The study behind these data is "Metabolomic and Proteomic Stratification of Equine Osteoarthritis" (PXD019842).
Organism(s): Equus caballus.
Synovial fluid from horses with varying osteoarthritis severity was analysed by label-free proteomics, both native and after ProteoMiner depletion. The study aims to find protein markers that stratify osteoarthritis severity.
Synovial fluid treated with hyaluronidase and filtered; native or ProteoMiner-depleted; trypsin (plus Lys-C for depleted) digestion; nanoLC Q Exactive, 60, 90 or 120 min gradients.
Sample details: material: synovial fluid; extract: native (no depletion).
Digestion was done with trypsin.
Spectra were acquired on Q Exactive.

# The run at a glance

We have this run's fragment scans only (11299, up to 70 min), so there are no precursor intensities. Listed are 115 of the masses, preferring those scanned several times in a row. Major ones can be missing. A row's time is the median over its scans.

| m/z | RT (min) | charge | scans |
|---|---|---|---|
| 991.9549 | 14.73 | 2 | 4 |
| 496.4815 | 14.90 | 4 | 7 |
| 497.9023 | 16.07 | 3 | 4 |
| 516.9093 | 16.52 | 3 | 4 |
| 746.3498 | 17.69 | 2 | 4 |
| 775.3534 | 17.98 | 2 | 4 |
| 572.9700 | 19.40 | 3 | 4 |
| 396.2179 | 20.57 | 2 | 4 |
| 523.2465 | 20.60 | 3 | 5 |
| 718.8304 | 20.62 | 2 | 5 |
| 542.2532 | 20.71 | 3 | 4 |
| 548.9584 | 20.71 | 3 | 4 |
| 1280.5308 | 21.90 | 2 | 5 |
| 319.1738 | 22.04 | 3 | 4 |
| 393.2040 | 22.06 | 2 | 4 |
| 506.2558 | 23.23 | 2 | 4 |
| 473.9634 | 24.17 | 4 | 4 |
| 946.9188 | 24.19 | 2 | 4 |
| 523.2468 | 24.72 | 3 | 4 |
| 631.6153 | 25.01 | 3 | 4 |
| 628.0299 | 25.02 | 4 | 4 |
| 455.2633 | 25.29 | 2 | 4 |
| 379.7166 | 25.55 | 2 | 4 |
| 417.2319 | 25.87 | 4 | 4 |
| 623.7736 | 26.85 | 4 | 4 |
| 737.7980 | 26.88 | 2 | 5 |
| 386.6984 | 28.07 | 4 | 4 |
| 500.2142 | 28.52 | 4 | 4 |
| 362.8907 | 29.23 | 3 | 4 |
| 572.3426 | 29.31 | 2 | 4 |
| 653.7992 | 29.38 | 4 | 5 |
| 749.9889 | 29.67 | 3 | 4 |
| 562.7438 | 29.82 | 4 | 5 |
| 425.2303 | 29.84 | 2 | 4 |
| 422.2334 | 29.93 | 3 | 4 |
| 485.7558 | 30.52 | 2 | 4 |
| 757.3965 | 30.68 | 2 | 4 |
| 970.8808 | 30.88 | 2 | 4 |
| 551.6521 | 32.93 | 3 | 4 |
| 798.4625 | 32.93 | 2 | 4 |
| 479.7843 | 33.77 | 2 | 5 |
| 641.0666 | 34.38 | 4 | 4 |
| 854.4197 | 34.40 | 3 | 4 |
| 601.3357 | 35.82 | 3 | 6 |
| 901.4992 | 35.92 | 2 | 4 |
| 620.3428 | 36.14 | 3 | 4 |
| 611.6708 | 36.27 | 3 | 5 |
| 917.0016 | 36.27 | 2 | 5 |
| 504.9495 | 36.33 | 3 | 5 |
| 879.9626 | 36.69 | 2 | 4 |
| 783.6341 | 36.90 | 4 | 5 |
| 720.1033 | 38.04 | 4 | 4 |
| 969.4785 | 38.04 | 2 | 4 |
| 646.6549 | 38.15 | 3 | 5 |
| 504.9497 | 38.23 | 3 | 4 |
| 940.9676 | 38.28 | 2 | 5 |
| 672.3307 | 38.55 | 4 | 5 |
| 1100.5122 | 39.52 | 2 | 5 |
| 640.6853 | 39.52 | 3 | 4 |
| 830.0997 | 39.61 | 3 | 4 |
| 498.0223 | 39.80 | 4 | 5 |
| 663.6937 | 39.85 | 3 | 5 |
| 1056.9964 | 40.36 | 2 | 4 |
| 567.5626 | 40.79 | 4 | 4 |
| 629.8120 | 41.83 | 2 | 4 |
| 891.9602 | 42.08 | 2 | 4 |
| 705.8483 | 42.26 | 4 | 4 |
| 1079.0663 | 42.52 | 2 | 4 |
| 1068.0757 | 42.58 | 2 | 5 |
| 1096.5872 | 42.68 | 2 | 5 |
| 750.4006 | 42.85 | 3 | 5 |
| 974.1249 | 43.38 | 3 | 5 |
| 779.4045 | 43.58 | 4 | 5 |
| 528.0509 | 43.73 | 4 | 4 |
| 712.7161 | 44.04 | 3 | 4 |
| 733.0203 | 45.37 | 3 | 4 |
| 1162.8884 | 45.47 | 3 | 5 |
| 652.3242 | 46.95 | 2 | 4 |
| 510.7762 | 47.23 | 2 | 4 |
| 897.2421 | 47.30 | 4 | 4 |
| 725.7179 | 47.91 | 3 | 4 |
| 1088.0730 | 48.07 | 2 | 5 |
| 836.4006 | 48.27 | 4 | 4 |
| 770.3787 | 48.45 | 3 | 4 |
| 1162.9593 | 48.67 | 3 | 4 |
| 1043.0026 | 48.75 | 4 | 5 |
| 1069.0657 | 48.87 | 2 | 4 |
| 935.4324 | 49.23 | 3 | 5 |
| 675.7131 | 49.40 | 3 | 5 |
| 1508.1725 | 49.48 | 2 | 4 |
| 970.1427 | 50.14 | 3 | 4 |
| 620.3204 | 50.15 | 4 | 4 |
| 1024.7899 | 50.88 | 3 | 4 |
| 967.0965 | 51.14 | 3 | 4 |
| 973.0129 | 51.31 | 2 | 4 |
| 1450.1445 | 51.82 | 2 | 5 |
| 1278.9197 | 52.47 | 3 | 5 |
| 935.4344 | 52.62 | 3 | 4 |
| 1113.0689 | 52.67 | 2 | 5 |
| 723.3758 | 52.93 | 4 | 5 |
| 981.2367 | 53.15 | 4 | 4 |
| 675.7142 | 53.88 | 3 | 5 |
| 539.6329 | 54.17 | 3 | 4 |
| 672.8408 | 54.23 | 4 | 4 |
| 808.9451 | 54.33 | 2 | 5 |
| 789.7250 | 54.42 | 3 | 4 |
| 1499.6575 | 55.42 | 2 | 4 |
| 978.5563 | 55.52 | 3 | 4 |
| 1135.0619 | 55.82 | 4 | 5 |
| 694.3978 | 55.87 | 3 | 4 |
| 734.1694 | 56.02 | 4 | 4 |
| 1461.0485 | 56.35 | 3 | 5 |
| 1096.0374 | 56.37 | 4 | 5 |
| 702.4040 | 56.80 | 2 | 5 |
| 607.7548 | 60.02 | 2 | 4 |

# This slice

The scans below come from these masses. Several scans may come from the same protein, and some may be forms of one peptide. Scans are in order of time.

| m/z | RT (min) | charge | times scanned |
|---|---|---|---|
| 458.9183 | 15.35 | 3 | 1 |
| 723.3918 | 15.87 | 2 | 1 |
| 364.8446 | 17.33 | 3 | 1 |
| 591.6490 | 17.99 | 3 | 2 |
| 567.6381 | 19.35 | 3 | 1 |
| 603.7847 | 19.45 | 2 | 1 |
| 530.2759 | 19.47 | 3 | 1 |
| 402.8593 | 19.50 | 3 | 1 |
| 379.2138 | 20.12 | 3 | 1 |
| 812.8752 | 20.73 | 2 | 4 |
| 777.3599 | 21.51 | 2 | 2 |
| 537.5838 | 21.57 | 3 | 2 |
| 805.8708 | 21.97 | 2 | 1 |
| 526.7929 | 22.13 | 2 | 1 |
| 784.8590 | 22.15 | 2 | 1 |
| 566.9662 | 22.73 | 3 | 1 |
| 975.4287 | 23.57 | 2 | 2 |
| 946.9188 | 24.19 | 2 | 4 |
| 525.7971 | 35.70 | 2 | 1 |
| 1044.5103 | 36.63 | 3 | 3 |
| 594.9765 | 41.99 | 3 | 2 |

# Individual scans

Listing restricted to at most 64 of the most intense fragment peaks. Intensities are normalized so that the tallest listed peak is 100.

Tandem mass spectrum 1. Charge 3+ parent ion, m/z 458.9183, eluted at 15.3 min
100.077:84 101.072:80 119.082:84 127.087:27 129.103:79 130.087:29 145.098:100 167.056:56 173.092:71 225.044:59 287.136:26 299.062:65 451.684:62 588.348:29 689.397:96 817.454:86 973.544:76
Peak identities:
  588.35 y5
  689.40 y6 +T
  817.45 y7 +Q
  973.54 y9 +GV
  173.09 b2 +AT
  129.10 y1-H2O
  130.09 y1-NH3
  145.10 a2
  287.14 internal TQG
  101.07 imm. Q
Leading candidate: ATTQGVQTTRPSK
Chance of being right: 90%
Other possibilities: none close

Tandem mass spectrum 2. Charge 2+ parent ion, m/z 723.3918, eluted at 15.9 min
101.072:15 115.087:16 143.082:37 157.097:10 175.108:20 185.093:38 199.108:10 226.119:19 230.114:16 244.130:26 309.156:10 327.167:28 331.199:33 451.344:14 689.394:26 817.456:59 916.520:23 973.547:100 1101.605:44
Compared with scan 1, this peptide measures about 71.04 Da heavier. The peaks in common include scan 1's y6, y7 and y9. Shifted by that mass: that scan's b2 to 244.13 (b3 here).
Peak identities:
  331.20 y3 +PSK
  689.39 y6 +TTR
  817.46 y7 +Q
  916.52 y8 +V
  973.55 y9 +G
  1101.61 y10 +Q
  143.08 b2 +AA
  244.13 b3 +T
  226.12 b3-H2O
  327.17 b4-H2O
  115.09 a2
  157.10 internal GV
  185.09 internal PS
  230.11 internal TQ
  101.07 imm. Q
Leading candidate: AATTQGVQTTRPSK
Chance of being right: 99%
Other possibilities: none close

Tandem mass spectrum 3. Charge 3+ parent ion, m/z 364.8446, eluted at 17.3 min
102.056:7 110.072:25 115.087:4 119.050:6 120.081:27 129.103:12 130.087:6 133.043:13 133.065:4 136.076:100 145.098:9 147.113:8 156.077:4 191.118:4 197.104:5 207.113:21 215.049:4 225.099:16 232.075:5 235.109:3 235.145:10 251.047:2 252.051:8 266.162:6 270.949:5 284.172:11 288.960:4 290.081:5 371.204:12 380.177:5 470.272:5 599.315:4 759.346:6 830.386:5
Peak identities:
  147.11 y1 +K
  284.17 y2 +H
  371.20 y3 +S
  470.27 y4 +V
  599.32 y5 +E
  759.35 y6 +C(+57.02)
  380.18 y6²⁺
  830.39 y7 +A
  129.10 y1-H2O
  130.09 y1-NH3
  266.16 y2-H2O
  235.15 a2
  197.10 internal SH-CO
  207.11 internal YA-CO
  225.10 internal SH
  232.08 internal AC(+57.02)
  235.11 internal YA
  290.08 internal C(+57.02)E
  102.06 imm. E
  110.07 imm. H
  133.04 imm. C(cam)
  136.08 imm. Y
Leading candidate: VYAC(+57.02)EVSHK
Chance of being right: 99%
Other possibilities: none close

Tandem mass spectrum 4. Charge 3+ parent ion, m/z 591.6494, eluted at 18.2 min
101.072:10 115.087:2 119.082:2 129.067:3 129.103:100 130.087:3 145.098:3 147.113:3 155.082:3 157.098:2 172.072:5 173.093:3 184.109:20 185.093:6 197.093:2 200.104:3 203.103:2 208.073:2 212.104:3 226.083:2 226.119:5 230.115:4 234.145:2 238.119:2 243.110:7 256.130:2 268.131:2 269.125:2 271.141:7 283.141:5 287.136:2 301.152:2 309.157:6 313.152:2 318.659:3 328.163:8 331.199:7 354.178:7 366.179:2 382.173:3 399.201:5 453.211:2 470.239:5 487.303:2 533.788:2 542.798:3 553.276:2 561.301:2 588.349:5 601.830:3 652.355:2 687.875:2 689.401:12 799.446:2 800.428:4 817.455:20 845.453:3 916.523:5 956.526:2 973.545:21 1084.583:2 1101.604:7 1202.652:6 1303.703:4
Against scan 2, this peptide measures about 327.16 Da heavier. The peaks in common include scan 2's y3, y6, y7, y8, y9 and y10. Shifted by that mass: that scan's b2 to 470.24 (b5 here).
Peak identities:
  147.11 y1 +K
  234.15 y2 +S
  331.20 y3 +P
  487.30 y4 +R
  588.35 y5 +T
  689.40 y6 +T
  817.46 y7 +Q
  916.52 y8 +V
  973.55 y9 +G
  1101.60 y10 +Q
  1202.65 y11 +T
  601.83 y11²⁺
  1303.70 y12 +T
  652.36 y12²⁺
  687.88 y13²⁺ +A
  157.10 b1 +(+57.02)-V
  271.14 b2 +N
  328.16 b3 +G
  399.20 b4 +A
  470.24 b5 +A
  130.09 y1-NH3
  799.45 y7-H2O
  800.43 y7-NH3
  956.53 y9-NH3
  1084.58 y10-NH3
  542.80 y10-NH3²⁺
  382.17 b4-NH3
  453.21 b5-NH3
  553.28 b6-H2O
  129.10 a1
  129.07 internal GA
  145.10 internal AT-CO
  155.08 internal AT-H2O
  172.07 internal NG
  173.09 internal AT
  185.09 internal PS
  200.10 internal GAA
  203.10 internal TT
  212.10 internal TQ-H2O
  230.12 internal TQ
  243.11 internal NGA
  269.13 internal TQG-H2O
  287.14 internal TQG
  301.15 internal GAAT
  101.07 imm. Q
Leading candidate: (+57.02)-VNGAATTQGVQTTRPSK
Chance of being right: 75%
Other possibilities: something unlisted 25%

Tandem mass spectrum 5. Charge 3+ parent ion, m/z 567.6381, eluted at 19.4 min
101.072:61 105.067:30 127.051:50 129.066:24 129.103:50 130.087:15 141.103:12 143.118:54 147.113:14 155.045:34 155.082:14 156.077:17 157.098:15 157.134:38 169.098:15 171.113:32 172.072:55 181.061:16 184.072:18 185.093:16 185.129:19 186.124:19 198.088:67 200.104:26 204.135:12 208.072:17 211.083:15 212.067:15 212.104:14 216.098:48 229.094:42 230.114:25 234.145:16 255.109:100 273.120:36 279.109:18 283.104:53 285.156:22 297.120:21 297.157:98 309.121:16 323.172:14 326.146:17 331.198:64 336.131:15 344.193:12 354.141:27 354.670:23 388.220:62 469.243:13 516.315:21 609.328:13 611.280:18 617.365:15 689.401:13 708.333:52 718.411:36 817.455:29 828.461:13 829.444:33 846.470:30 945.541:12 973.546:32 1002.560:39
Peak identities:
  147.11 y1 +K
  234.15 y2 +S
  331.20 y3 +P
  516.32 y4 +K(+57.02)
  617.37 y5 +T
  718.41 y6 +T
  846.47 y7 +Q
  945.54 y8 +V
  1002.56 y9 +G
  609.33 y11²⁺ +SQ
  172.07 b2 +GN
  229.09 b3 +G
  129.10 y1-H2O
  130.09 y1-NH3
  157.10 y3-H2O²⁺
  828.46 y7-H2O
  829.44 y7-NH3
  155.05 b2-NH3
  211.08 b3-H2O
  212.07 b3-NH3
  283.10 b4-NH3
  354.14 b5-NH3
  200.10 internal GAA
  255.11 internal SQG-H2O
  273.12 internal SQG
  285.16 internal QGV
  388.22 internal TTK(+57.02)
  101.07 imm. Q
Leading candidate: GNGAAISQGVQTTK(+57.02)PSK
Chance of being right: 70%
Other possibilities: something unlisted 30%

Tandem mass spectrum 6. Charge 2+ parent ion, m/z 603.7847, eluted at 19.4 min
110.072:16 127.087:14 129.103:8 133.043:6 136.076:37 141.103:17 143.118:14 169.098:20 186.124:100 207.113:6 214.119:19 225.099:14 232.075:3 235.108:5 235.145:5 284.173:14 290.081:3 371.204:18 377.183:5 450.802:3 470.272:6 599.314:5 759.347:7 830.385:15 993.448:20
Compared with scan 3, this peptide measures about 114.04 Da heavier. Shared peaks include scan 3's y2, y3, y4, y5, y6 and y7.
Peak identities:
  284.17 y2 +HK
  371.20 y3 +S
  470.27 y4 +V
  599.31 y5 +E
  759.35 y6 +C(+57.02)
  830.39 y7 +A
  993.45 y8 +Y
  214.12 b2 +NV
  377.18 b3 +Y
  129.10 y1-H2O
  186.12 a2
  207.11 internal YA-CO
  225.10 internal SH
  232.08 internal AC(+57.02)
  235.11 internal YA
  290.08 internal C(+57.02)E
  110.07 imm. H
  133.04 imm. C(cam)
  136.08 imm. Y
Leading candidate: NVYAC(+57.02)EVSHK
Chance of being right: 99%
Other possibilities: none close

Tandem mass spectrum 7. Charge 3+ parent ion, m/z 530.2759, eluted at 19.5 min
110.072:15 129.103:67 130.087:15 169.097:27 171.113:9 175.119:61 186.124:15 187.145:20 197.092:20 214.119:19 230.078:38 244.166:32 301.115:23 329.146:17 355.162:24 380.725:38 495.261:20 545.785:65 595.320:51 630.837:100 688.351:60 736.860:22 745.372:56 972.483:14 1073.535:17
Peak identities:
  175.12 y1 +R
  380.73 y6²⁺
  495.26 y8²⁺ +ND
  545.79 y9²⁺ +T
  595.32 y10²⁺ +V
  630.84 y11²⁺ +A
  688.35 y12²⁺ +D
  745.37 y13²⁺ +N
  214.12 b2 +VN
  329.15 b3 +D
  972.48 y8-NH3
  1073.54 y9-NH3
  736.86 y13-NH3²⁺
  197.09 b2-NH3
  186.12 a2
  171.11 internal AV
  230.08 internal ND
  301.12 internal NDA
Leading candidate: VNDAVTNDRVQTTR
Chance of being right: 99%
Other possibilities: none close

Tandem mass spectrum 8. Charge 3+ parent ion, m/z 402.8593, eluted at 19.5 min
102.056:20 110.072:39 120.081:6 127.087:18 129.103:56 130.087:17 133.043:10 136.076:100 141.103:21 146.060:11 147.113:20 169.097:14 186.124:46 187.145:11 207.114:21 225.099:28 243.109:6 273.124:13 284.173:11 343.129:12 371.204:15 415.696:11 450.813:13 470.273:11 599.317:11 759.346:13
Same neutral mass as scan 6, at another charge and at about the same time. Recurring here: that scan's y2, y3, y4, y5 and y6.
Peak identities:
  147.11 y1 +K
  284.17 y2 +H
  371.20 y3 +S
  470.27 y4 +V
  599.32 y5 +E
  759.35 y6 +C(+57.02)
  415.70 y7²⁺ +A
  129.10 y1-H2O
  130.09 y1-NH3
  186.12 a2
  225.10 internal SH
  102.06 imm. E
  110.07 imm. H
  133.04 imm. C(cam)
  136.08 imm. Y
Leading candidate: NVYAC(+57.02)EVSHK
Chance of being right: 99%
Other possibilities: none close

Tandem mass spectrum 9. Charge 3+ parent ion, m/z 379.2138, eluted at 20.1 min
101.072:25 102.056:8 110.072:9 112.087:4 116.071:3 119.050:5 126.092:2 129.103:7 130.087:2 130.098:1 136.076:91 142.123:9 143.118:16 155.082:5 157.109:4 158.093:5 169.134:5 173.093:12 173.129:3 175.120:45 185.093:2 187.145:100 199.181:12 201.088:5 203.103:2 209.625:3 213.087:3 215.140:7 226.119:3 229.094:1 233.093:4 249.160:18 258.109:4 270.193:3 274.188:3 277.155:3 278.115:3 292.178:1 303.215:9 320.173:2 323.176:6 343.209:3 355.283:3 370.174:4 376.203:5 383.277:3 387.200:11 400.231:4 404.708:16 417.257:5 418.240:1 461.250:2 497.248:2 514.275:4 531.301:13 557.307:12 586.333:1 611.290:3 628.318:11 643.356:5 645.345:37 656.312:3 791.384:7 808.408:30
Peak identities:
  175.12 y1 +R
  303.22 y2 +K
  417.26 y3 +N
  531.30 y4 +N
  645.35 y5 +N
  323.18 y5²⁺
  808.41 y6 +Y
  404.71 y6²⁺
  461.25 y7²⁺ +I
  215.14 b2 +TL
  157.11 y1-H2O
  158.09 y1-NH3
  400.23 y3-NH3
  514.28 y4-NH3
  628.32 y5-NH3
  791.38 y6-NH3
  187.15 a2
  229.09 internal NN
  249.16 internal IY-CO
  277.16 internal IY
  278.12 internal YN
  112.09 imm. R-NH3
  136.08 imm. Y
Leading candidate: TLIYNNNKR
Chance of being right: 99%
Other possibilities: none close

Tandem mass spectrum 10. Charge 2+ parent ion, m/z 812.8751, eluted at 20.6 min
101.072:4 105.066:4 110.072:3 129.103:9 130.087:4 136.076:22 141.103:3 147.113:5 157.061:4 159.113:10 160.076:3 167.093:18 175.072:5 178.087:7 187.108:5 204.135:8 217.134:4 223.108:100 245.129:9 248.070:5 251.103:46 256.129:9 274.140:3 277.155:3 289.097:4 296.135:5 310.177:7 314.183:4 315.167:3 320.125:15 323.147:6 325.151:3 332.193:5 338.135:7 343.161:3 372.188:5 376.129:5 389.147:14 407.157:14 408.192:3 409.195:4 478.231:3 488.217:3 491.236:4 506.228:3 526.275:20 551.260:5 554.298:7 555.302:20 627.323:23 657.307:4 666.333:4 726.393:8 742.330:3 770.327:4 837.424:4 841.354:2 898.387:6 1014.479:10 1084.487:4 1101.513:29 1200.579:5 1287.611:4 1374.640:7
Peak identities:
  147.11 y1 +K
  204.14 y2 +G
  332.19 y3 +Q
  526.28 y4 +H(+57.02)
  627.32 y5 +T
  726.39 y6 +V
  1014.48 y8 +C(+57.02)Q
  1101.51 y9 +S
  551.26 y9²⁺
  1200.58 y10 +V
  1287.61 y11 +S
  1374.64 y12 +S
  251.10 b2 +SY
  338.14 b3 +S
  129.10 y1-H2O
  130.09 y1-NH3
  187.11 y2-NH3
  314.18 y3-H2O
  315.17 y3-NH3
  837.42 y7-NH3
  1084.49 y9-NH3
  320.13 b3-H2O
  407.16 b4-H2O
  506.23 b5-H2O
  223.11 a2
  157.06 internal SS-H2O
  175.07 internal SS
  248.07 internal SC(+57.02)
  256.13 internal SSV-H2O
  274.14 internal SSV
  289.10 internal C(+57.02)Q
  296.14 internal TH(+57.02)
  323.15 internal H(+57.02)Q
  376.13 internal SC(+57.02)Q
  101.07 imm. Q
  110.07 imm. H
  136.08 imm. Y
Leading candidate: SYSSVSC(+57.02)QVTH(+57.02)QGK
Chance of being right: 90%
Other possibilities: none close

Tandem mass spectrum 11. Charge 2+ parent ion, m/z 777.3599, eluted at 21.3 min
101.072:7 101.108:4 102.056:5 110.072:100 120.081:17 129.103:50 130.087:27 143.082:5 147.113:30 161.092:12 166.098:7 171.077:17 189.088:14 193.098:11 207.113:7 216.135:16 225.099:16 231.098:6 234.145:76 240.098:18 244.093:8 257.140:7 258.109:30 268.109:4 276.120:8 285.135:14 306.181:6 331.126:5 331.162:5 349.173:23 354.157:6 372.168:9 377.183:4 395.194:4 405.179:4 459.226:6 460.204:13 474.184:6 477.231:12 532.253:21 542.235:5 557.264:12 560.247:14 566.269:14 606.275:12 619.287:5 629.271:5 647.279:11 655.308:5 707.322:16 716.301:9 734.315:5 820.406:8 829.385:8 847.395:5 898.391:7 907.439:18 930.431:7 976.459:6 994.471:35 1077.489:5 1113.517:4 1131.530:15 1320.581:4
Peak identities:
  147.11 y1 +K
  234.15 y2 +S
  349.17 y3 +D
  477.23 y4 +Q
  606.28 y5 +E
  707.32 y6 +T
  820.41 y7 +L
  907.44 y8 +S
  994.47 y9 +S
  1131.53 y10 +H
  566.27 y10²⁺
  189.09 b2 +TS
  276.12 b3 +S
  560.25 b5 +FH
  647.28 b6 +S
  734.32 b7 +S
  847.40 b8 +L
  1077.49 b10 +TE
  1320.58 b12 +QD
  129.10 y1-H2O
  130.09 y1-NH3
  216.14 y2-H2O
  331.16 y3-H2O
  459.23 y4-H2O
  460.20 y4-NH3
  976.46 y9-H2O
  1113.52 y10-H2O
  557.26 y10-H2O²⁺
  171.08 b2-H2O
  258.11 b3-H2O
  405.18 b4-H2O
  542.24 b5-H2O
  629.27 b6-H2O
  716.30 b7-H2O
  829.39 b8-H2O
  930.43 b9-H2O
  161.09 a2
  532.25 a5
  619.29 a6
  225.10 internal HS
  231.10 internal TE
  244.09 internal QD
  257.14 internal FH-CO
  285.14 internal FH
  331.13 internal QDS
  354.16 internal SFH-H2O
  372.17 internal SFH
  474.18 internal TEQD
  101.07 imm. Q
  101.11 imm. K
  102.06 imm. E
  110.07 imm. H
  120.08 imm. F
Leading candidate: TSSFHSSLTEQDSK
Chance of being right: 99%
Other possibilities: none close

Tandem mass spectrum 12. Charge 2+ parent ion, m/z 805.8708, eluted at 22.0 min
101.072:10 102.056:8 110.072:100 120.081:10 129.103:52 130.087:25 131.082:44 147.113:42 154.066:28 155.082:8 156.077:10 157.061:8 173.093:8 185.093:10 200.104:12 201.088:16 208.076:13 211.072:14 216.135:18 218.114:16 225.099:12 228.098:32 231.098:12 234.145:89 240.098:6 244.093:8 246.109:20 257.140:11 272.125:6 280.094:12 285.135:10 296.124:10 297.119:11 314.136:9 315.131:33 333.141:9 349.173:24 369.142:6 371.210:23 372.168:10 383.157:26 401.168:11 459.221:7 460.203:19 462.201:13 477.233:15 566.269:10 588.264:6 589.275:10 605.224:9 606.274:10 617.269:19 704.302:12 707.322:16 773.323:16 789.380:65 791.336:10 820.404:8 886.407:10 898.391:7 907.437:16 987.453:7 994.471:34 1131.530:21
Against scan 11, this peptide measures about 57.02 Da heavier. Shared peaks include that scan's y4, y5, y6, y7, y8, y9, y10 and y10²⁺. Moved by the same mass: that scan's b2 to 246.11, b3 to 333.14, b5 to 617.27, b6 to 704.30, b7 to 791.34.
Peak identities:
  147.11 y1 +K
  234.15 y2 +S
  349.17 y3 +D
  477.23 y4 +Q
  606.27 y5 +E
  707.32 y6 +T
  820.40 y7 +L
  907.44 y8 +S
  994.47 y9 +S
  1131.53 y10 +H
  566.27 y10²⁺
  246.11 b2 +(+57.02)-TS
  333.14 b3 +S
  617.27 b5 +FH
  704.30 b6 +S
  791.34 b7 +S
  129.10 y1-H2O
  130.09 y1-NH3
  216.14 y2-H2O
  459.22 y4-H2O
  460.20 y4-NH3
  588.26 y5-H2O
  228.10 b2-H2O
  315.13 b3-H2O
  462.20 b4-H2O
  773.32 b7-H2O
  886.41 b8-H2O
  987.45 b9-H2O
  131.08 a1
  218.11 a2
  589.28 a5
  225.10 internal HS
  231.10 internal TE
  244.09 internal QD
  257.14 internal FH-CO
  285.14 internal FH
  372.17 internal SFH
  101.07 imm. Q
  102.06 imm. E
  110.07 imm. H
  120.08 imm. F
Leading candidate: (+57.02)-TSSFHSSLTEQDSK
Chance of being right: 75%
Other possibilities: something unlisted 25%

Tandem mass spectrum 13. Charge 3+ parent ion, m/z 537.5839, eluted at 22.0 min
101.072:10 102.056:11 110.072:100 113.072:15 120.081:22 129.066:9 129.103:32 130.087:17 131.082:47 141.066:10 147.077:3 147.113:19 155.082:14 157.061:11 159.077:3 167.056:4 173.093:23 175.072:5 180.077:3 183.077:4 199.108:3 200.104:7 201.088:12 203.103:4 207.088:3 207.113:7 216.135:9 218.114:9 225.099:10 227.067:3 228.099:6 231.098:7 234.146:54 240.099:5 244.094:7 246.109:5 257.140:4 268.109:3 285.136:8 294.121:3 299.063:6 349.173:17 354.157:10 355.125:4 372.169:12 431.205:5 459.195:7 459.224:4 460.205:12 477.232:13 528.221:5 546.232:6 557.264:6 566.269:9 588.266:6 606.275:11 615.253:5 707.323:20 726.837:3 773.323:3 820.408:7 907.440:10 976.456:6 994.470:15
Relative to scan 11, this peptide measures about 57.02 Da heavier. Recurring here: that scan's y3, y4, y5, y6, y7, y8, y9 and y10²⁺. Moved by the same mass: that scan's b2 to 246.11.
Peak identities:
  147.11 y1 +K
  234.15 y2 +S
  349.17 y3 +D
  477.23 y4 +Q
  606.28 y5 +E
  707.32 y6 +T
  820.41 y7 +L
  907.44 y8 +S
  994.47 y9 +S
  566.27 y10²⁺ +H
  726.84 y13²⁺ +SSF
  159.08 b1 +(+57.02)-T
  246.11 b2 +S
  129.10 y1-H2O
  130.09 y1-NH3
  216.14 y2-H2O
  459.22 y4-H2O
  460.21 y4-NH3
  588.27 y5-H2O
  976.46 y9-H2O
  557.26 y10-H2O²⁺
  228.10 b2-H2O
  773.32 b7-H2O
  131.08 a1
  218.11 a2
  147.08 internal SS-CO
  157.06 internal SS-H2O
  175.07 internal SS
  203.10 internal TE-CO
  207.09 internal HS-H2O
  225.10 internal HS
  231.10 internal TE
  244.09 internal QD
  257.14 internal FH-CO
  285.14 internal FH
  354.16 internal SFH-H2O
  372.17 internal SFH
  101.07 imm. Q
  102.06 imm. E
  110.07 imm. H
  120.08 imm. F
Leading candidate: (+57.02)-TSSFHSSLTEQDSK
Chance of being right: 85%
Other possibilities: something unlisted 15%

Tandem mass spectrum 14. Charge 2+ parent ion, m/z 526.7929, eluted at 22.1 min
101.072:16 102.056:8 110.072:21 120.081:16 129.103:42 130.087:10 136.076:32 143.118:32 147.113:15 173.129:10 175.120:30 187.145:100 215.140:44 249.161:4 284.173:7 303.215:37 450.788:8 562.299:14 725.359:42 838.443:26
Peak identities:
  175.12 y1 +R
  303.22 y2 +K
  562.30 y4 +SD(+57.02)
  725.36 y5 +Y
  838.44 y6 +I
  215.14 b2 +TL
  187.15 a2
  136.08 imm. Y
Leading candidate: TLIYSD(+57.02)KR
Chance of being right: 60%
Other possibilities: TLIYATNTR 10%; something unlisted 30%
More than one sequence is compatible with the scan.

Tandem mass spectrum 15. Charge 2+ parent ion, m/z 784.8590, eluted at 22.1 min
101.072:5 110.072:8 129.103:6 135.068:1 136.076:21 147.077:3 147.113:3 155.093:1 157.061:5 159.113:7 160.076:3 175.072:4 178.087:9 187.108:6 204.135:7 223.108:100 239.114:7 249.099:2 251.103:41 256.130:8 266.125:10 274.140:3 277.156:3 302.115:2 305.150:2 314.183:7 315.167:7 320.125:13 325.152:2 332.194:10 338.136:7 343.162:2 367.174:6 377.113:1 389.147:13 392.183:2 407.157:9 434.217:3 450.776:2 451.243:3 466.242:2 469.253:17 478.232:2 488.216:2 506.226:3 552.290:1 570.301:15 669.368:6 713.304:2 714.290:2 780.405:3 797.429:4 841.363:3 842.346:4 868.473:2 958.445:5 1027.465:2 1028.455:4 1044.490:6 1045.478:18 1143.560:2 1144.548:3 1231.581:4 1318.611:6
Relative to scan 10, the neutral mass is about 56.03 Da lighter. Shared peaks include scan 10's b2, b3, y1, y2 and y3. Shifted by that mass: scan 10's y8 to 958.45, y9 to 1045.48, y10 to 1144.55, y11 to 1231.58, y12 to 1318.61.
Peak identities:
  147.11 y1 +K
  204.14 y2 +G
  332.19 y3 +Q
  469.25 y4 +H
  570.30 y5 +T
  669.37 y6 +V
  958.45 y8 +C(+57.02)Q(+0.98)
  1045.48 y9 +S
  1144.55 y10 +V
  1231.58 y11 +S
  1318.61 y12 +S
  251.10 b2 +SY
  338.14 b3 +S
  129.10 y1-H2O
  187.11 y2-NH3
  314.18 y3-H2O
  315.17 y3-NH3
  451.24 y4-H2O
  552.29 y5-H2O
  780.41 y7-H2O
  1027.47 y9-H2O
  1028.46 y9-NH3
  320.13 b3-H2O
  407.16 b4-H2O
  506.23 b5-H2O
  223.11 a2
  147.08 internal SS-CO
  157.06 internal SS-H2O
  175.07 internal SS
  239.11 internal TH
  256.13 internal SSV-H2O
  266.13 internal HQ
  274.14 internal SSV
  367.17 internal THQ
  377.11 internal SC(+57.02)Q(+0.98)
  466.24 internal VTHQ
  101.07 imm. Q
  110.07 imm. H
  136.08 imm. Y
Leading candidate: SYSSVSC(+57.02)Q(+0.98)VTHQGK
Chance of being right: 98%
Other possibilities: none close

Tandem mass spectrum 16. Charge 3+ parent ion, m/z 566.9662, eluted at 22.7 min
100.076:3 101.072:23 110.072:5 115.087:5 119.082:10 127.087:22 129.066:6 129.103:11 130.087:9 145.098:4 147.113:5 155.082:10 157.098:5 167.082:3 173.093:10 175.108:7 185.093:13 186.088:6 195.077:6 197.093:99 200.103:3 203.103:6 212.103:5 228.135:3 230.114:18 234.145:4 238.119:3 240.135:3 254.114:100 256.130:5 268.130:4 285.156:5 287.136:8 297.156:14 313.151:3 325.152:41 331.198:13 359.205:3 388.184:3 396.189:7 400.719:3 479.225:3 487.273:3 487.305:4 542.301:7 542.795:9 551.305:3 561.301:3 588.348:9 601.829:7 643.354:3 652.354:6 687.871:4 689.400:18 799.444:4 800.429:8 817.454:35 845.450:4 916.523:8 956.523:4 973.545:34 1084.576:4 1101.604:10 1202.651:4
Relative to scan 2, this peptide measures about 253.11 Da heavier. Recurring here: that scan's y3, y6, y7, y8, y9 and y10. Moved by the same mass: that scan's b2 to 396.19 (b5 here).
Peak identities:
  147.11 y1 +K
  234.15 y2 +S
  331.20 y3 +P
  588.35 y5 +TR
  689.40 y6 +T
  817.45 y7 +Q
  916.52 y8 +V
  973.55 y9 +G
  487.27 y9²⁺
  1101.60 y10 +Q
  551.31 y10²⁺
  1202.65 y11 +T
  601.83 y11²⁺
  652.35 y12²⁺ +T
  687.87 y13²⁺ +A
  197.09 b2 +VN(-17.03)
  254.11 b3 +G
  325.15 b4 +A
  396.19 b5 +A
  129.10 y1-H2O
  130.09 y1-NH3
  157.10 y3-H2O²⁺
  799.44 y7-H2O
  800.43 y7-NH3
  400.72 y7-NH3²⁺
  956.52 y9-NH3
  1084.58 y10-NH3
  542.30 y10-H2O²⁺
  542.80 y10-NH3²⁺
  643.35 y12-H2O²⁺
  479.23 b6-H2O
  297.16 a4
  129.07 internal GA
  145.10 internal AT-CO
  155.08 internal AT-H2O
  167.08 internal PS-H2O
  173.09 internal AT
  175.11 internal TT-CO
  185.09 internal PS
  186.09 internal QG
  200.10 internal GAA
  203.10 internal TT
  212.10 internal TQ-H2O
  228.14 internal VQ
  230.11 internal TQ
  285.16 internal QGV
  287.14 internal TQG
  359.21 internal TTR
  388.18 internal TTQG
  101.07 imm. Q
Leading candidate: VN(-17.03)GAATTQGVQTTRPSK
Chance of being right: 75%
Other possibilities: something unlisted 25%

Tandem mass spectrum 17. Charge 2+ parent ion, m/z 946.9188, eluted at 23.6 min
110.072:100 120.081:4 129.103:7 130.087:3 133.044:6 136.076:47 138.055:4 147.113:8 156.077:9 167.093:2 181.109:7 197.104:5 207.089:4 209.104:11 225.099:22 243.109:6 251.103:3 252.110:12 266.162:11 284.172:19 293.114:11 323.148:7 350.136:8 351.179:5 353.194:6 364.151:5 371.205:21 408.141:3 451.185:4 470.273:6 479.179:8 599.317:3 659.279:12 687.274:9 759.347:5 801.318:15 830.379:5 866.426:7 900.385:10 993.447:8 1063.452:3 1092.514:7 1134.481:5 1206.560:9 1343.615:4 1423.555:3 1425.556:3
Against scan 8, this peptide measures about 686.27 Da heavier. Recurring here: scan 8's y1, y2, y3, y4, y5 and y6.
Peak identities:
  147.11 y1 +K
  284.17 y2 +H
  371.21 y3 +S
  470.27 y4 +V
  599.32 y5 +E
  759.35 y6 +C(+57.02)
  830.38 y7 +A
  993.45 y8 +Y
  1092.51 y9 +V
  1206.56 y10 +N
  1343.62 y11 +H
  350.14 b3 +ADY
  479.18 b4 +E
  687.27 b6 +AH
  801.32 b7 +N
  900.39 b8 +V
  1063.45 b9 +Y
  1134.48 b10 +A
  1423.56 b12 +C(+57.02)E
  129.10 y1-H2O
  130.09 y1-NH3
  266.16 y2-H2O
  353.19 y3-H2O
  451.19 a4
  659.28 a6
  181.11 internal AH-CO
  197.10 internal SH-CO
  207.09 internal SH-H2O
  209.10 internal AH
  225.10 internal SH
  252.11 internal HN
  293.11 internal YE
  323.15 internal AHN
  351.18 internal HNV
  364.15 internal YEA
  408.14 internal DYE
  110.07 imm. H
  133.04 imm. C(cam)
  136.08 imm. Y
Leading candidate: ADYEAHNVYAC(+57.02)EVSHK
Chance of being right: 99%
Other possibilities: none close

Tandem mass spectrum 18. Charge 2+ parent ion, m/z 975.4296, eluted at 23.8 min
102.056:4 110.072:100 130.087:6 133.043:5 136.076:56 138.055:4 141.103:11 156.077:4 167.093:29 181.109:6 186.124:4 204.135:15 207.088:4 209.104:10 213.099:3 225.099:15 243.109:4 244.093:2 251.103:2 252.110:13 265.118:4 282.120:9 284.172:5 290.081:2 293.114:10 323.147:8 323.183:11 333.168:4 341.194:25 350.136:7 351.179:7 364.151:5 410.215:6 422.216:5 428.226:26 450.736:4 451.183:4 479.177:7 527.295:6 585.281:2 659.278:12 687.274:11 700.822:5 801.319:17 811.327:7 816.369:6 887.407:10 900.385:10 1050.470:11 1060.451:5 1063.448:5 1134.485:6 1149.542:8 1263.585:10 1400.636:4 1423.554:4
Compared with scan 17, the neutral mass is about 57.02 Da heavier. Recurring here: that scan's b3, b4, b6, b7, b8, b9, b10 and b12. Moved by the same mass: scan 17's y1 to 204.14, y2 to 341.19, y3 to 428.23, y4 to 527.30, y6 to 816.37.
Peak identities:
  204.14 y1 +K(+57.02)
  341.19 y2 +H
  428.23 y3 +S
  527.30 y4 +V
  816.37 y6 +C(+57.02)E
  887.41 y7 +A
  1050.47 y8 +Y
  1149.54 y9 +V
  1263.59 y10 +N
  1400.64 y11 +H
  700.82 y11²⁺
  350.14 b3 +ADY
  479.18 b4 +E
  687.27 b6 +AH
  801.32 b7 +N
  900.39 b8 +V
  1063.45 b9 +Y
  1134.49 b10 +A
  1423.55 b12 +C(+57.02)E
  186.12 y1-H2O
  323.18 y2-H2O
  410.22 y3-H2O
  451.18 a4
  659.28 a6
  181.11 internal AH-CO
  207.09 internal SH-H2O
  209.10 internal AH
  225.10 internal SH
  252.11 internal HN
  265.12 internal YE-CO
  290.08 internal C(+57.02)E
  293.11 internal YE
  323.15 internal AHN
  351.18 internal HNV
  364.15 internal YEA
  422.22 internal AHNV
  102.06 imm. E
  110.07 imm. H
  133.04 imm. C(cam)
  136.08 imm. Y
Leading candidate: ADYEAHNVYAC(+57.02)EVSHK(+57.02)
Chance of being right: 60%
Other possibilities: ADYEAHNVYAC(+57.02)EVSH(+57.02)K 15%; something unlisted 25%
Localization is not certain.

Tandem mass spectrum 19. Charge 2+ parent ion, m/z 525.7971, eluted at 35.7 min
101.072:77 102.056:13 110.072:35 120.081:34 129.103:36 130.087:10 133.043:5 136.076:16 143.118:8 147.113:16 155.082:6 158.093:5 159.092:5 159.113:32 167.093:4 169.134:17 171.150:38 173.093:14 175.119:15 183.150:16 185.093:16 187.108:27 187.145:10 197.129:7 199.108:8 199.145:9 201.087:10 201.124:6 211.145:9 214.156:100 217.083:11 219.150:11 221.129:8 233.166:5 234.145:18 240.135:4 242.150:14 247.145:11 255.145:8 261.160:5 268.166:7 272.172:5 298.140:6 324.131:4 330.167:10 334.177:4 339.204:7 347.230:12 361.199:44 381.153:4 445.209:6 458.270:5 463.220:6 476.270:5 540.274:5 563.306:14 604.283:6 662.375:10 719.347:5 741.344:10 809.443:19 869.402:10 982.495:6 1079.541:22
Peak identities:
  147.11 y1 +K
  234.15 y2 +S
  347.23 y3 +L
  476.27 y4 +E
  563.31 y5 +S
  662.38 y6 +V
  809.44 y7 +F
  242.15 b2 +(+57.02)-AL
  129.10 y1-H2O
  130.09 y1-NH3
  101.07 a1
  214.16 a2
  330.17 internal SEL
  334.18 internal FVS
  463.22 internal FVSE
  102.06 imm. E
  120.08 imm. F
Leading candidate: (+57.02)-ALFVSELSK
Chance of being right: 70%
Other possibilities: something unlisted 30%

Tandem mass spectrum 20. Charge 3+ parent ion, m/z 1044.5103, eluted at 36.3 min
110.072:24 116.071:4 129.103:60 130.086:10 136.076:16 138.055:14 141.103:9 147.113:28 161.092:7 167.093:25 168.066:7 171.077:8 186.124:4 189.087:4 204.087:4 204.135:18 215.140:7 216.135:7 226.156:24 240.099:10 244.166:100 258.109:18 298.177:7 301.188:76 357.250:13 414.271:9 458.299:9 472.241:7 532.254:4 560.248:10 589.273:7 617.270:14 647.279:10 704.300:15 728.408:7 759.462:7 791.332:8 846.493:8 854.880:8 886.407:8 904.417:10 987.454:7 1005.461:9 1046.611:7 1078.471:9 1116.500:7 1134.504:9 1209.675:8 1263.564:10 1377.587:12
Peak identities:
  147.11 y1 +K
  244.17 y2 +P
  357.25 y3 +L
  458.30 y4 +T
  759.46 y7 +STL
  846.49 y8 +S
  1046.61 y10 +SL
  1209.68 y11 +Y
  189.09 b2 +TS
  617.27 b5 +SFH(+57.02)
  704.30 b6 +S
  791.33 b7 +S
  904.42 b8 +L
  1005.46 b9 +T
  1134.50 b10 +E
  1377.59 b12 +QD
  129.10 y1-H2O
  130.09 y1-NH3
  226.16 y2-H2O
  171.08 b2-H2O
  258.11 b3-H2O
  886.41 b8-H2O
  987.45 b9-H2O
  1116.50 b10-H2O
  161.09 a2
  589.27 a5
  215.14 internal LT
  216.14 internal SK
  472.24 internal LTEQ
  110.07 imm. H
  136.08 imm. Y
Leading candidate: TSSFH(+57.02)SSLTEQDSKDNTYSLSSTLTLPK
Chance of being right: 65%
Other possibilities: something unlisted 35%

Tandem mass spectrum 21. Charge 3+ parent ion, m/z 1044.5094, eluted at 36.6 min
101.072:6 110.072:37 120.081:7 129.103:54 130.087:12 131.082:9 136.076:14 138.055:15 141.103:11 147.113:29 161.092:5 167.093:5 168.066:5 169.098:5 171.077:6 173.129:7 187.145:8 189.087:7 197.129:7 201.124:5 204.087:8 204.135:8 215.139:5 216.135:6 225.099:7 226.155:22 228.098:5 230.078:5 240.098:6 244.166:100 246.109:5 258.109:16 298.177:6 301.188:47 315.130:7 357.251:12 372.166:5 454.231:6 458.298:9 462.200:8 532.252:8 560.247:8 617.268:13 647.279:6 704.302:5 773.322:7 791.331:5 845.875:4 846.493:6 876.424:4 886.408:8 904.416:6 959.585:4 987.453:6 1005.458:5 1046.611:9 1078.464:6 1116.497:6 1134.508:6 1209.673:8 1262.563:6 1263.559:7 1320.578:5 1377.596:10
Peak identities:
  147.11 y1 +K
  244.17 y2 +P
  357.25 y3 +L
  458.30 y4 +T
  846.49 y8
  959.59 y9 +L
  1046.61 y10 +S
  1209.67 y11 +Y
  246.11 b2 +(+57.02)-TS
  617.27 b5 +SFH
  704.30 b6 +S
  791.33 b7 +S
  904.42 b8 +L
  1005.46 b9 +T
  1134.51 b10 +E
  1262.56 b11 +Q
  1377.60 b12 +D
  129.10 y1-H2O
  130.09 y1-NH3
  226.16 y2-H2O
  228.10 b2-H2O
  315.13 b3-H2O
  462.20 b4-H2O
  773.32 b7-H2O
  886.41 b8-H2O
  987.45 b9-H2O
  1116.50 b10-H2O
  1078.46 b19-NH3²⁺
  131.08 a1
  876.42 a8
  161.09 internal ST-CO
  171.08 internal ST-H2O
  173.13 internal SL-CO
  187.15 internal LT-CO
  189.09 internal ST
  197.13 internal LT-H2O
  201.12 internal SL
  215.14 internal LT
  216.14 internal SK
  225.10 internal HS
  230.08 internal DN
  240.10 internal EQ-H2O
  258.11 internal EQ
  372.17 internal SFH
  101.07 imm. Q
  110.07 imm. H
  120.08 imm. F
  136.08 imm. Y
  1263.56 b11 isotope
Leading candidate: (+57.02)-TSSFHSSLTEQDSKDNTYSLSSTLTLPK
Chance of being right: 60%
Other possibilities: TSSFH(+57.02)SSLTEQDSKDNTYSLSSTLTLPK 10%; something unlisted 30%
Localization is not certain.

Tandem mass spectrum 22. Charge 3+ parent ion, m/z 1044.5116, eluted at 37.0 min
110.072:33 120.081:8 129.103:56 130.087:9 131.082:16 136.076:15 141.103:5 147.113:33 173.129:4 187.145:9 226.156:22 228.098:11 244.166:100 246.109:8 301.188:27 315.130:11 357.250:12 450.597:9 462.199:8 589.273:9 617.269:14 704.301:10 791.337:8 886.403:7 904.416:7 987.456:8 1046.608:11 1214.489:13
Peak identities:
  147.11 y1 +K
  244.17 y2 +P
  357.25 y3 +L
  1046.61 y10
  246.11 b2 +(+57.02)-TS
  617.27 b5 +SFH
  704.30 b6 +S
  791.34 b7 +S
  904.42 b8 +L
  129.10 y1-H2O
  130.09 y1-NH3
  226.16 y2-H2O
  228.10 b2-H2O
  315.13 b3-H2O
  462.20 b4-H2O
  886.40 b8-H2O
  987.46 b9-H2O
  131.08 a1
  589.27 a5
  110.07 imm. H
  120.08 imm. F
  136.08 imm. Y
Leading candidate: (+57.02)-TSSFHSSLTEQDSKDNTYSLSSTLTLPK
Chance of being right: 40%
Other possibilities: something unlisted 60%

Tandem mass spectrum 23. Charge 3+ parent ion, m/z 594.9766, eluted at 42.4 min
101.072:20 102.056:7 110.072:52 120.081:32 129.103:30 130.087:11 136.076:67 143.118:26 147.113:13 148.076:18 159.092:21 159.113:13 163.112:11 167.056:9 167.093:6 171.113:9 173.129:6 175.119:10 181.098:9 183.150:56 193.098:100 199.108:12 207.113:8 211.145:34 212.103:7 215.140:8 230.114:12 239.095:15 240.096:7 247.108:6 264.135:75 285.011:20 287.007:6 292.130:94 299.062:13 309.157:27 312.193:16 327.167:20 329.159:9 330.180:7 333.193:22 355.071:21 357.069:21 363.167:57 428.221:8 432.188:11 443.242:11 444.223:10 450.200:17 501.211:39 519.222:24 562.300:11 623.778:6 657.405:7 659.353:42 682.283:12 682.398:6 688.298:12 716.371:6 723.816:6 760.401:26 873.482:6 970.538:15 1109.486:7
Peak identities:
  147.11 y1 +K
  333.19 y2 +W
  562.30 y4 +TQ
  659.35 y5 +P
  330.18 y5²⁺
  760.40 y6 +T
  873.48 y7 +L
  970.54 y8 +P
  292.13 b2 +(+57.02)-YA
  363.17 b3 +A
  450.20 b4 +S
  129.10 y1-H2O
  130.09 y1-NH3
  443.24 y3-H2O
  444.22 y3-NH3
  432.19 b4-H2O
  519.22 b5-H2O
  682.28 b6-H2O
  193.10 a1
  264.14 a2
  171.11 internal TP-CO
  181.10 internal TP-H2O
  183.15 internal LP-CO
  199.11 internal TP
  211.15 internal LP
  212.10 internal TQ-H2O
  215.14 internal LT
  230.11 internal TQ
  309.16 internal PTQ-H2O
  312.19 internal PLT
  327.17 internal PTQ
  101.07 imm. Q
  136.08 imm. Y
  159.09 imm. W
Leading candidate: (+57.02)-YAASSYLPLTPTQWK
Chance of being right: 75%
Other possibilities: something unlisted 25%

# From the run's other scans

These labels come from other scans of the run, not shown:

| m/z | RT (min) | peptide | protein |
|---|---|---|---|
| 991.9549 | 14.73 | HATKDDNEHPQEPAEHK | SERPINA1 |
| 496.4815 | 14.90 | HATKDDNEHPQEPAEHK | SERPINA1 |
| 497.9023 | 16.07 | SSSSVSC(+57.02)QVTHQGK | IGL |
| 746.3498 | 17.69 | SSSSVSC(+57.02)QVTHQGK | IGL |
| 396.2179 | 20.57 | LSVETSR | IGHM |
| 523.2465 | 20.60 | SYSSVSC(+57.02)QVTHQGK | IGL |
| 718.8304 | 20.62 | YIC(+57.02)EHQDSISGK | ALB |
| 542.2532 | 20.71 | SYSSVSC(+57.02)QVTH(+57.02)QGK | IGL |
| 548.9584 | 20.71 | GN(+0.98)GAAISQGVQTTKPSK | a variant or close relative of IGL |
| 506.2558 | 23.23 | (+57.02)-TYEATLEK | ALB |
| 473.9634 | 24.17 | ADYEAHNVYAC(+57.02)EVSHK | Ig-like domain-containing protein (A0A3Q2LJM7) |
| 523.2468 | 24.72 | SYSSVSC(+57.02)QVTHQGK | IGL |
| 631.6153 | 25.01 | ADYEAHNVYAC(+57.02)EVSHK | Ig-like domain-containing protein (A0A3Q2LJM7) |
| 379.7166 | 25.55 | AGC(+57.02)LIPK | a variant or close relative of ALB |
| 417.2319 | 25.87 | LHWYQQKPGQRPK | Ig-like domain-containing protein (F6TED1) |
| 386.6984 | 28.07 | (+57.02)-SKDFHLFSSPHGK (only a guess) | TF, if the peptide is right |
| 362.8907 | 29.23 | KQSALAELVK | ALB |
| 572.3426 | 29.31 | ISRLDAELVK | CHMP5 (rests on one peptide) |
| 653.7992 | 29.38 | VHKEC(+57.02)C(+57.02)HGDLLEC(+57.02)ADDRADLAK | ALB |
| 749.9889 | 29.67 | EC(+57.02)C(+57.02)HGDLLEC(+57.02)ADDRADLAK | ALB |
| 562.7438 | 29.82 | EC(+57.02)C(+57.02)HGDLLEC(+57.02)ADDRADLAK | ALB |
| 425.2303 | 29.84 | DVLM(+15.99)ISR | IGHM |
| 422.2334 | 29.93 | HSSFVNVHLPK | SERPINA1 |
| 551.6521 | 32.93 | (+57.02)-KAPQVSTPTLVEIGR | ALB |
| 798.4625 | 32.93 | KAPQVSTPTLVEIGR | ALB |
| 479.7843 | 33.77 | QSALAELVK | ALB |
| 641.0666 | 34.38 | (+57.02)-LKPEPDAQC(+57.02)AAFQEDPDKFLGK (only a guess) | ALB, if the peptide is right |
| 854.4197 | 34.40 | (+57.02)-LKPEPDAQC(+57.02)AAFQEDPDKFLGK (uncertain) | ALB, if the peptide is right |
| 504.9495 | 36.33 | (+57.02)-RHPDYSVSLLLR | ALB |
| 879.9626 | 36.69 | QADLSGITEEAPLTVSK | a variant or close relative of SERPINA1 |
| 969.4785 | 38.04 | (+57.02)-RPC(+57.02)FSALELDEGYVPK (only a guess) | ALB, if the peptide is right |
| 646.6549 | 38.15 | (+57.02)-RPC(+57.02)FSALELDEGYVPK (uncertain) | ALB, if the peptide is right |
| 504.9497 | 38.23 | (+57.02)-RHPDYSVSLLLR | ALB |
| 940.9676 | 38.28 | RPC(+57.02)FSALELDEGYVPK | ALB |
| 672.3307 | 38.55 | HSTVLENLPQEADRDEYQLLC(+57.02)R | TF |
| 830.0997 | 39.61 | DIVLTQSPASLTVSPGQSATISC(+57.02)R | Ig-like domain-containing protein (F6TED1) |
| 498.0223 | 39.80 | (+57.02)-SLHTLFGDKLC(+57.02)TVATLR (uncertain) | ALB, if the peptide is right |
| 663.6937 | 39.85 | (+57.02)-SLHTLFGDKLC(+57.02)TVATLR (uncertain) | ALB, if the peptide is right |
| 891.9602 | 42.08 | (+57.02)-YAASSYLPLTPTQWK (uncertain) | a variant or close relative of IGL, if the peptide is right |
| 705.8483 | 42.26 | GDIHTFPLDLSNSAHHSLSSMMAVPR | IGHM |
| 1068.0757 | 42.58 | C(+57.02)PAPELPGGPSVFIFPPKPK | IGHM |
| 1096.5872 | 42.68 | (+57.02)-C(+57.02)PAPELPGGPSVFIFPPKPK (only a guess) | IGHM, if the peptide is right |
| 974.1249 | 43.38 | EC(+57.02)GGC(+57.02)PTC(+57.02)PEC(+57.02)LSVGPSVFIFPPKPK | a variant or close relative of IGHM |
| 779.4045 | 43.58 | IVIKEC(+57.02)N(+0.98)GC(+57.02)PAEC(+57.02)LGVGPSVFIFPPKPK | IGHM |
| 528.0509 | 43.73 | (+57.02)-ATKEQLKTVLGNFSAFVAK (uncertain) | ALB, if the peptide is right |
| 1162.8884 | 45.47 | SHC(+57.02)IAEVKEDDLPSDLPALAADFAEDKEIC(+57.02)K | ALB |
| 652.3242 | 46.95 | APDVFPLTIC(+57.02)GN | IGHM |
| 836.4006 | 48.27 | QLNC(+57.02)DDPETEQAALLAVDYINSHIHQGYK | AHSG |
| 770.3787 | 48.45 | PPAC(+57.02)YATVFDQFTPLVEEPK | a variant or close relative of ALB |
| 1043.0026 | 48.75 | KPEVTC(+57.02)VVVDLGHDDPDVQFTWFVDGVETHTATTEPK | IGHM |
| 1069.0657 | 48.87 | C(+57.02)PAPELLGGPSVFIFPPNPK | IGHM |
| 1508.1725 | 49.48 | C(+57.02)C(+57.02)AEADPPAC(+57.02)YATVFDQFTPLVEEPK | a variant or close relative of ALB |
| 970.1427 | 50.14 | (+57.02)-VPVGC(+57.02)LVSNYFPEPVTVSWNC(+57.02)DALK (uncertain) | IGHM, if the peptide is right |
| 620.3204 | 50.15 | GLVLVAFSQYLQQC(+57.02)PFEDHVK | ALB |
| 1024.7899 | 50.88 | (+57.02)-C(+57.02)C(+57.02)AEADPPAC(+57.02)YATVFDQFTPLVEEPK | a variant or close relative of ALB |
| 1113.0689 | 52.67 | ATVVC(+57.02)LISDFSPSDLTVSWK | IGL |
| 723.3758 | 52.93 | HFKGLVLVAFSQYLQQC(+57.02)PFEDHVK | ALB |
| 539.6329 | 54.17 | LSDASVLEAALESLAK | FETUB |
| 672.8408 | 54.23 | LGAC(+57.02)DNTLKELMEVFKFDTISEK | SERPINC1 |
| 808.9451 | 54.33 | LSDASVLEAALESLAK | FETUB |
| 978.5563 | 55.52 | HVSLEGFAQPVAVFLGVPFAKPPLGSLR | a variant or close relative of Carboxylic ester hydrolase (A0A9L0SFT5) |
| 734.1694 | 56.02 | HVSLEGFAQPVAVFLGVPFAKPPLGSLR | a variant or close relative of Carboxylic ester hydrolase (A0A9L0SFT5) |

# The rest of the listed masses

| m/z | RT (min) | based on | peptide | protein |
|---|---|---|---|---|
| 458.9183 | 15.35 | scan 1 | ATTQGVQTTRPSK | a variant or close relative of IGL |
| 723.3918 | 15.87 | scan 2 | AATTQGVQTTRPSK | a variant or close relative of IGL |
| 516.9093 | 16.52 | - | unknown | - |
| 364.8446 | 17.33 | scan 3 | VYAC(+57.02)EVSHK | Ig-like domain-containing protein (A0A3Q2LJM7) |
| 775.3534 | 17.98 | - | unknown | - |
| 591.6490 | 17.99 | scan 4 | (+57.02)-VNGAATTQGVQTTRPSK (uncertain) | a variant or close relative of IGL, if the peptide is right |
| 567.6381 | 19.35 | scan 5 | GNGAAISQGVQTTK(+57.02)PSK (uncertain) | a variant or close relative of IGL, if the peptide is right |
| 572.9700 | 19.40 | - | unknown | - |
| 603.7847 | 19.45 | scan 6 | NVYAC(+57.02)EVSHK | Ig-like domain-containing protein (A0A3Q2LJM7) |
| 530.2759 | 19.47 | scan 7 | VNDAVTNDRVQTTR | IGL |
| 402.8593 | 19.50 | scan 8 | NVYAC(+57.02)EVSHK | Ig-like domain-containing protein (A0A3Q2LJM7) |
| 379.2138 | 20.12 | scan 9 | TLIYNNNKR | a variant or close relative of IGL |
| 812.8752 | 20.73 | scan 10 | SYSSVSC(+57.02)QVTH(+57.02)QGK | IGL |
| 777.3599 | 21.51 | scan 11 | TSSFHSSLTEQDSK | Ig-like domain-containing protein (A0A3Q2LJM7) |
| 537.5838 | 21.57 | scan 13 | (+57.02)-TSSFHSSLTEQDSK | Ig-like domain-containing protein (A0A3Q2LJM7) |
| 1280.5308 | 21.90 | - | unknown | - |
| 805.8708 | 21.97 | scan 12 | (+57.02)-TSSFHSSLTEQDSK (uncertain) | Ig-like domain-containing protein (A0A3Q2LJM7), if the peptide is right |
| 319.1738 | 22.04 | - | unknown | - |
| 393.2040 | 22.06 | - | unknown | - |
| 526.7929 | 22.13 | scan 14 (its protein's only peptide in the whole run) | TLIYSD(+57.02)KR (uncertain) | IGL, if the peptide is right (rests on one peptide) |
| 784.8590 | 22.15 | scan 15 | SYSSVSC(+57.02)Q(+0.98)VTHQGK | IGL |
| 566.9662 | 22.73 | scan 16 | VN(-17.03)GAATTQGVQTTRPSK (uncertain) | a variant or close relative of IGL, if the peptide is right |
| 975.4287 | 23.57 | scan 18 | ADYEAHNVYAC(+57.02)EVSHK(+57.02) (uncertain) | Ig-like domain-containing protein (A0A3Q2LJM7), if the peptide is right |
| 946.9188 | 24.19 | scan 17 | ADYEAHNVYAC(+57.02)EVSHK | Ig-like domain-containing protein (A0A3Q2LJM7) |
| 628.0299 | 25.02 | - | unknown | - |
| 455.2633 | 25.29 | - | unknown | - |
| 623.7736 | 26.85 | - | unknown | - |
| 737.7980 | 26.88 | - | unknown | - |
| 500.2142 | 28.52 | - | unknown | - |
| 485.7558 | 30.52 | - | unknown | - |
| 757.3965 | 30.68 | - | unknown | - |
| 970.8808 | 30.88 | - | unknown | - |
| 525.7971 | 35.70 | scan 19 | (+57.02)-ALFVSELSK (uncertain) | CFB, if the peptide is right |
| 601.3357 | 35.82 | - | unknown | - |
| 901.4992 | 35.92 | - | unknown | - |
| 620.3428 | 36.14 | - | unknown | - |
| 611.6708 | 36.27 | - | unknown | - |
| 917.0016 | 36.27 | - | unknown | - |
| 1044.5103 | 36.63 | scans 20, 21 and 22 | TSSFH(+57.02)SSLTEQDSKDNTYSLSSTLTLPK (uncertain) | Ig-like domain-containing protein (A0A3Q2LJM7), if the peptide is right |
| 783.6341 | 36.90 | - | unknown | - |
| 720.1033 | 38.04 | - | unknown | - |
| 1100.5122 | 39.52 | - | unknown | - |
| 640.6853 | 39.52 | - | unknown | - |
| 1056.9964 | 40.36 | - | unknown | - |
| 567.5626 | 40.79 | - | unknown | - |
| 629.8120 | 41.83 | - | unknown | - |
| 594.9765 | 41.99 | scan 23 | (+57.02)-YAASSYLPLTPTQWK (uncertain) | a variant or close relative of IGL, if the peptide is right |
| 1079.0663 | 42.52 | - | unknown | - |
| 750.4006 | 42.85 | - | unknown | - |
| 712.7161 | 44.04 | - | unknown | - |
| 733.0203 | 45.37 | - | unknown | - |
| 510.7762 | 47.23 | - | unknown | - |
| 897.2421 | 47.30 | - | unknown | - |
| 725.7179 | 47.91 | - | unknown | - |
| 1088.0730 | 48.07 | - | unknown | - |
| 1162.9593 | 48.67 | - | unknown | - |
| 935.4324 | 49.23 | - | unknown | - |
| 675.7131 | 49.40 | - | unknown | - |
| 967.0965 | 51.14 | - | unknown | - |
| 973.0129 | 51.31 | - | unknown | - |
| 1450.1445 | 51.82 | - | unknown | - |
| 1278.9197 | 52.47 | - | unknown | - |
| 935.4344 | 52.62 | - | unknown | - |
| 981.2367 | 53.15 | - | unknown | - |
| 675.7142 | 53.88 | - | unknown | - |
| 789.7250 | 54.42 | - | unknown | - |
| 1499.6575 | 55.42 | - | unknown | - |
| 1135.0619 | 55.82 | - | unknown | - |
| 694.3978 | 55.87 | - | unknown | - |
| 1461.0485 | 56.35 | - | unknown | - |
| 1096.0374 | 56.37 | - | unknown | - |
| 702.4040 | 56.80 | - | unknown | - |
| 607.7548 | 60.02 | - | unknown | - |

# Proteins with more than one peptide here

- Scans 1, 2 and 9: 3 peptides of Immmunoglobulin lambda light chain variable region (IGL, A0A0A1E6F3) or of its close relatives. Scans 4, 5, 16 and 23 may belong here too.
- Scans 3, 6, 8, 11, 13 and 17: 4 peptides of Ig-like domain-containing protein (A0A3Q2LJM7). These scans cover residues 86-99 and 114-129 of its 144 residues. Scans 12, 18, 20, 21 and 22 may belong here too.
- Scans 7, 10 and 15: 2 peptides of Immmunoglobulin lambda light chain variable region (IGL, A0A0A1E3X3). These scans cover residues 171-184 and 208-221 of its 222 residues.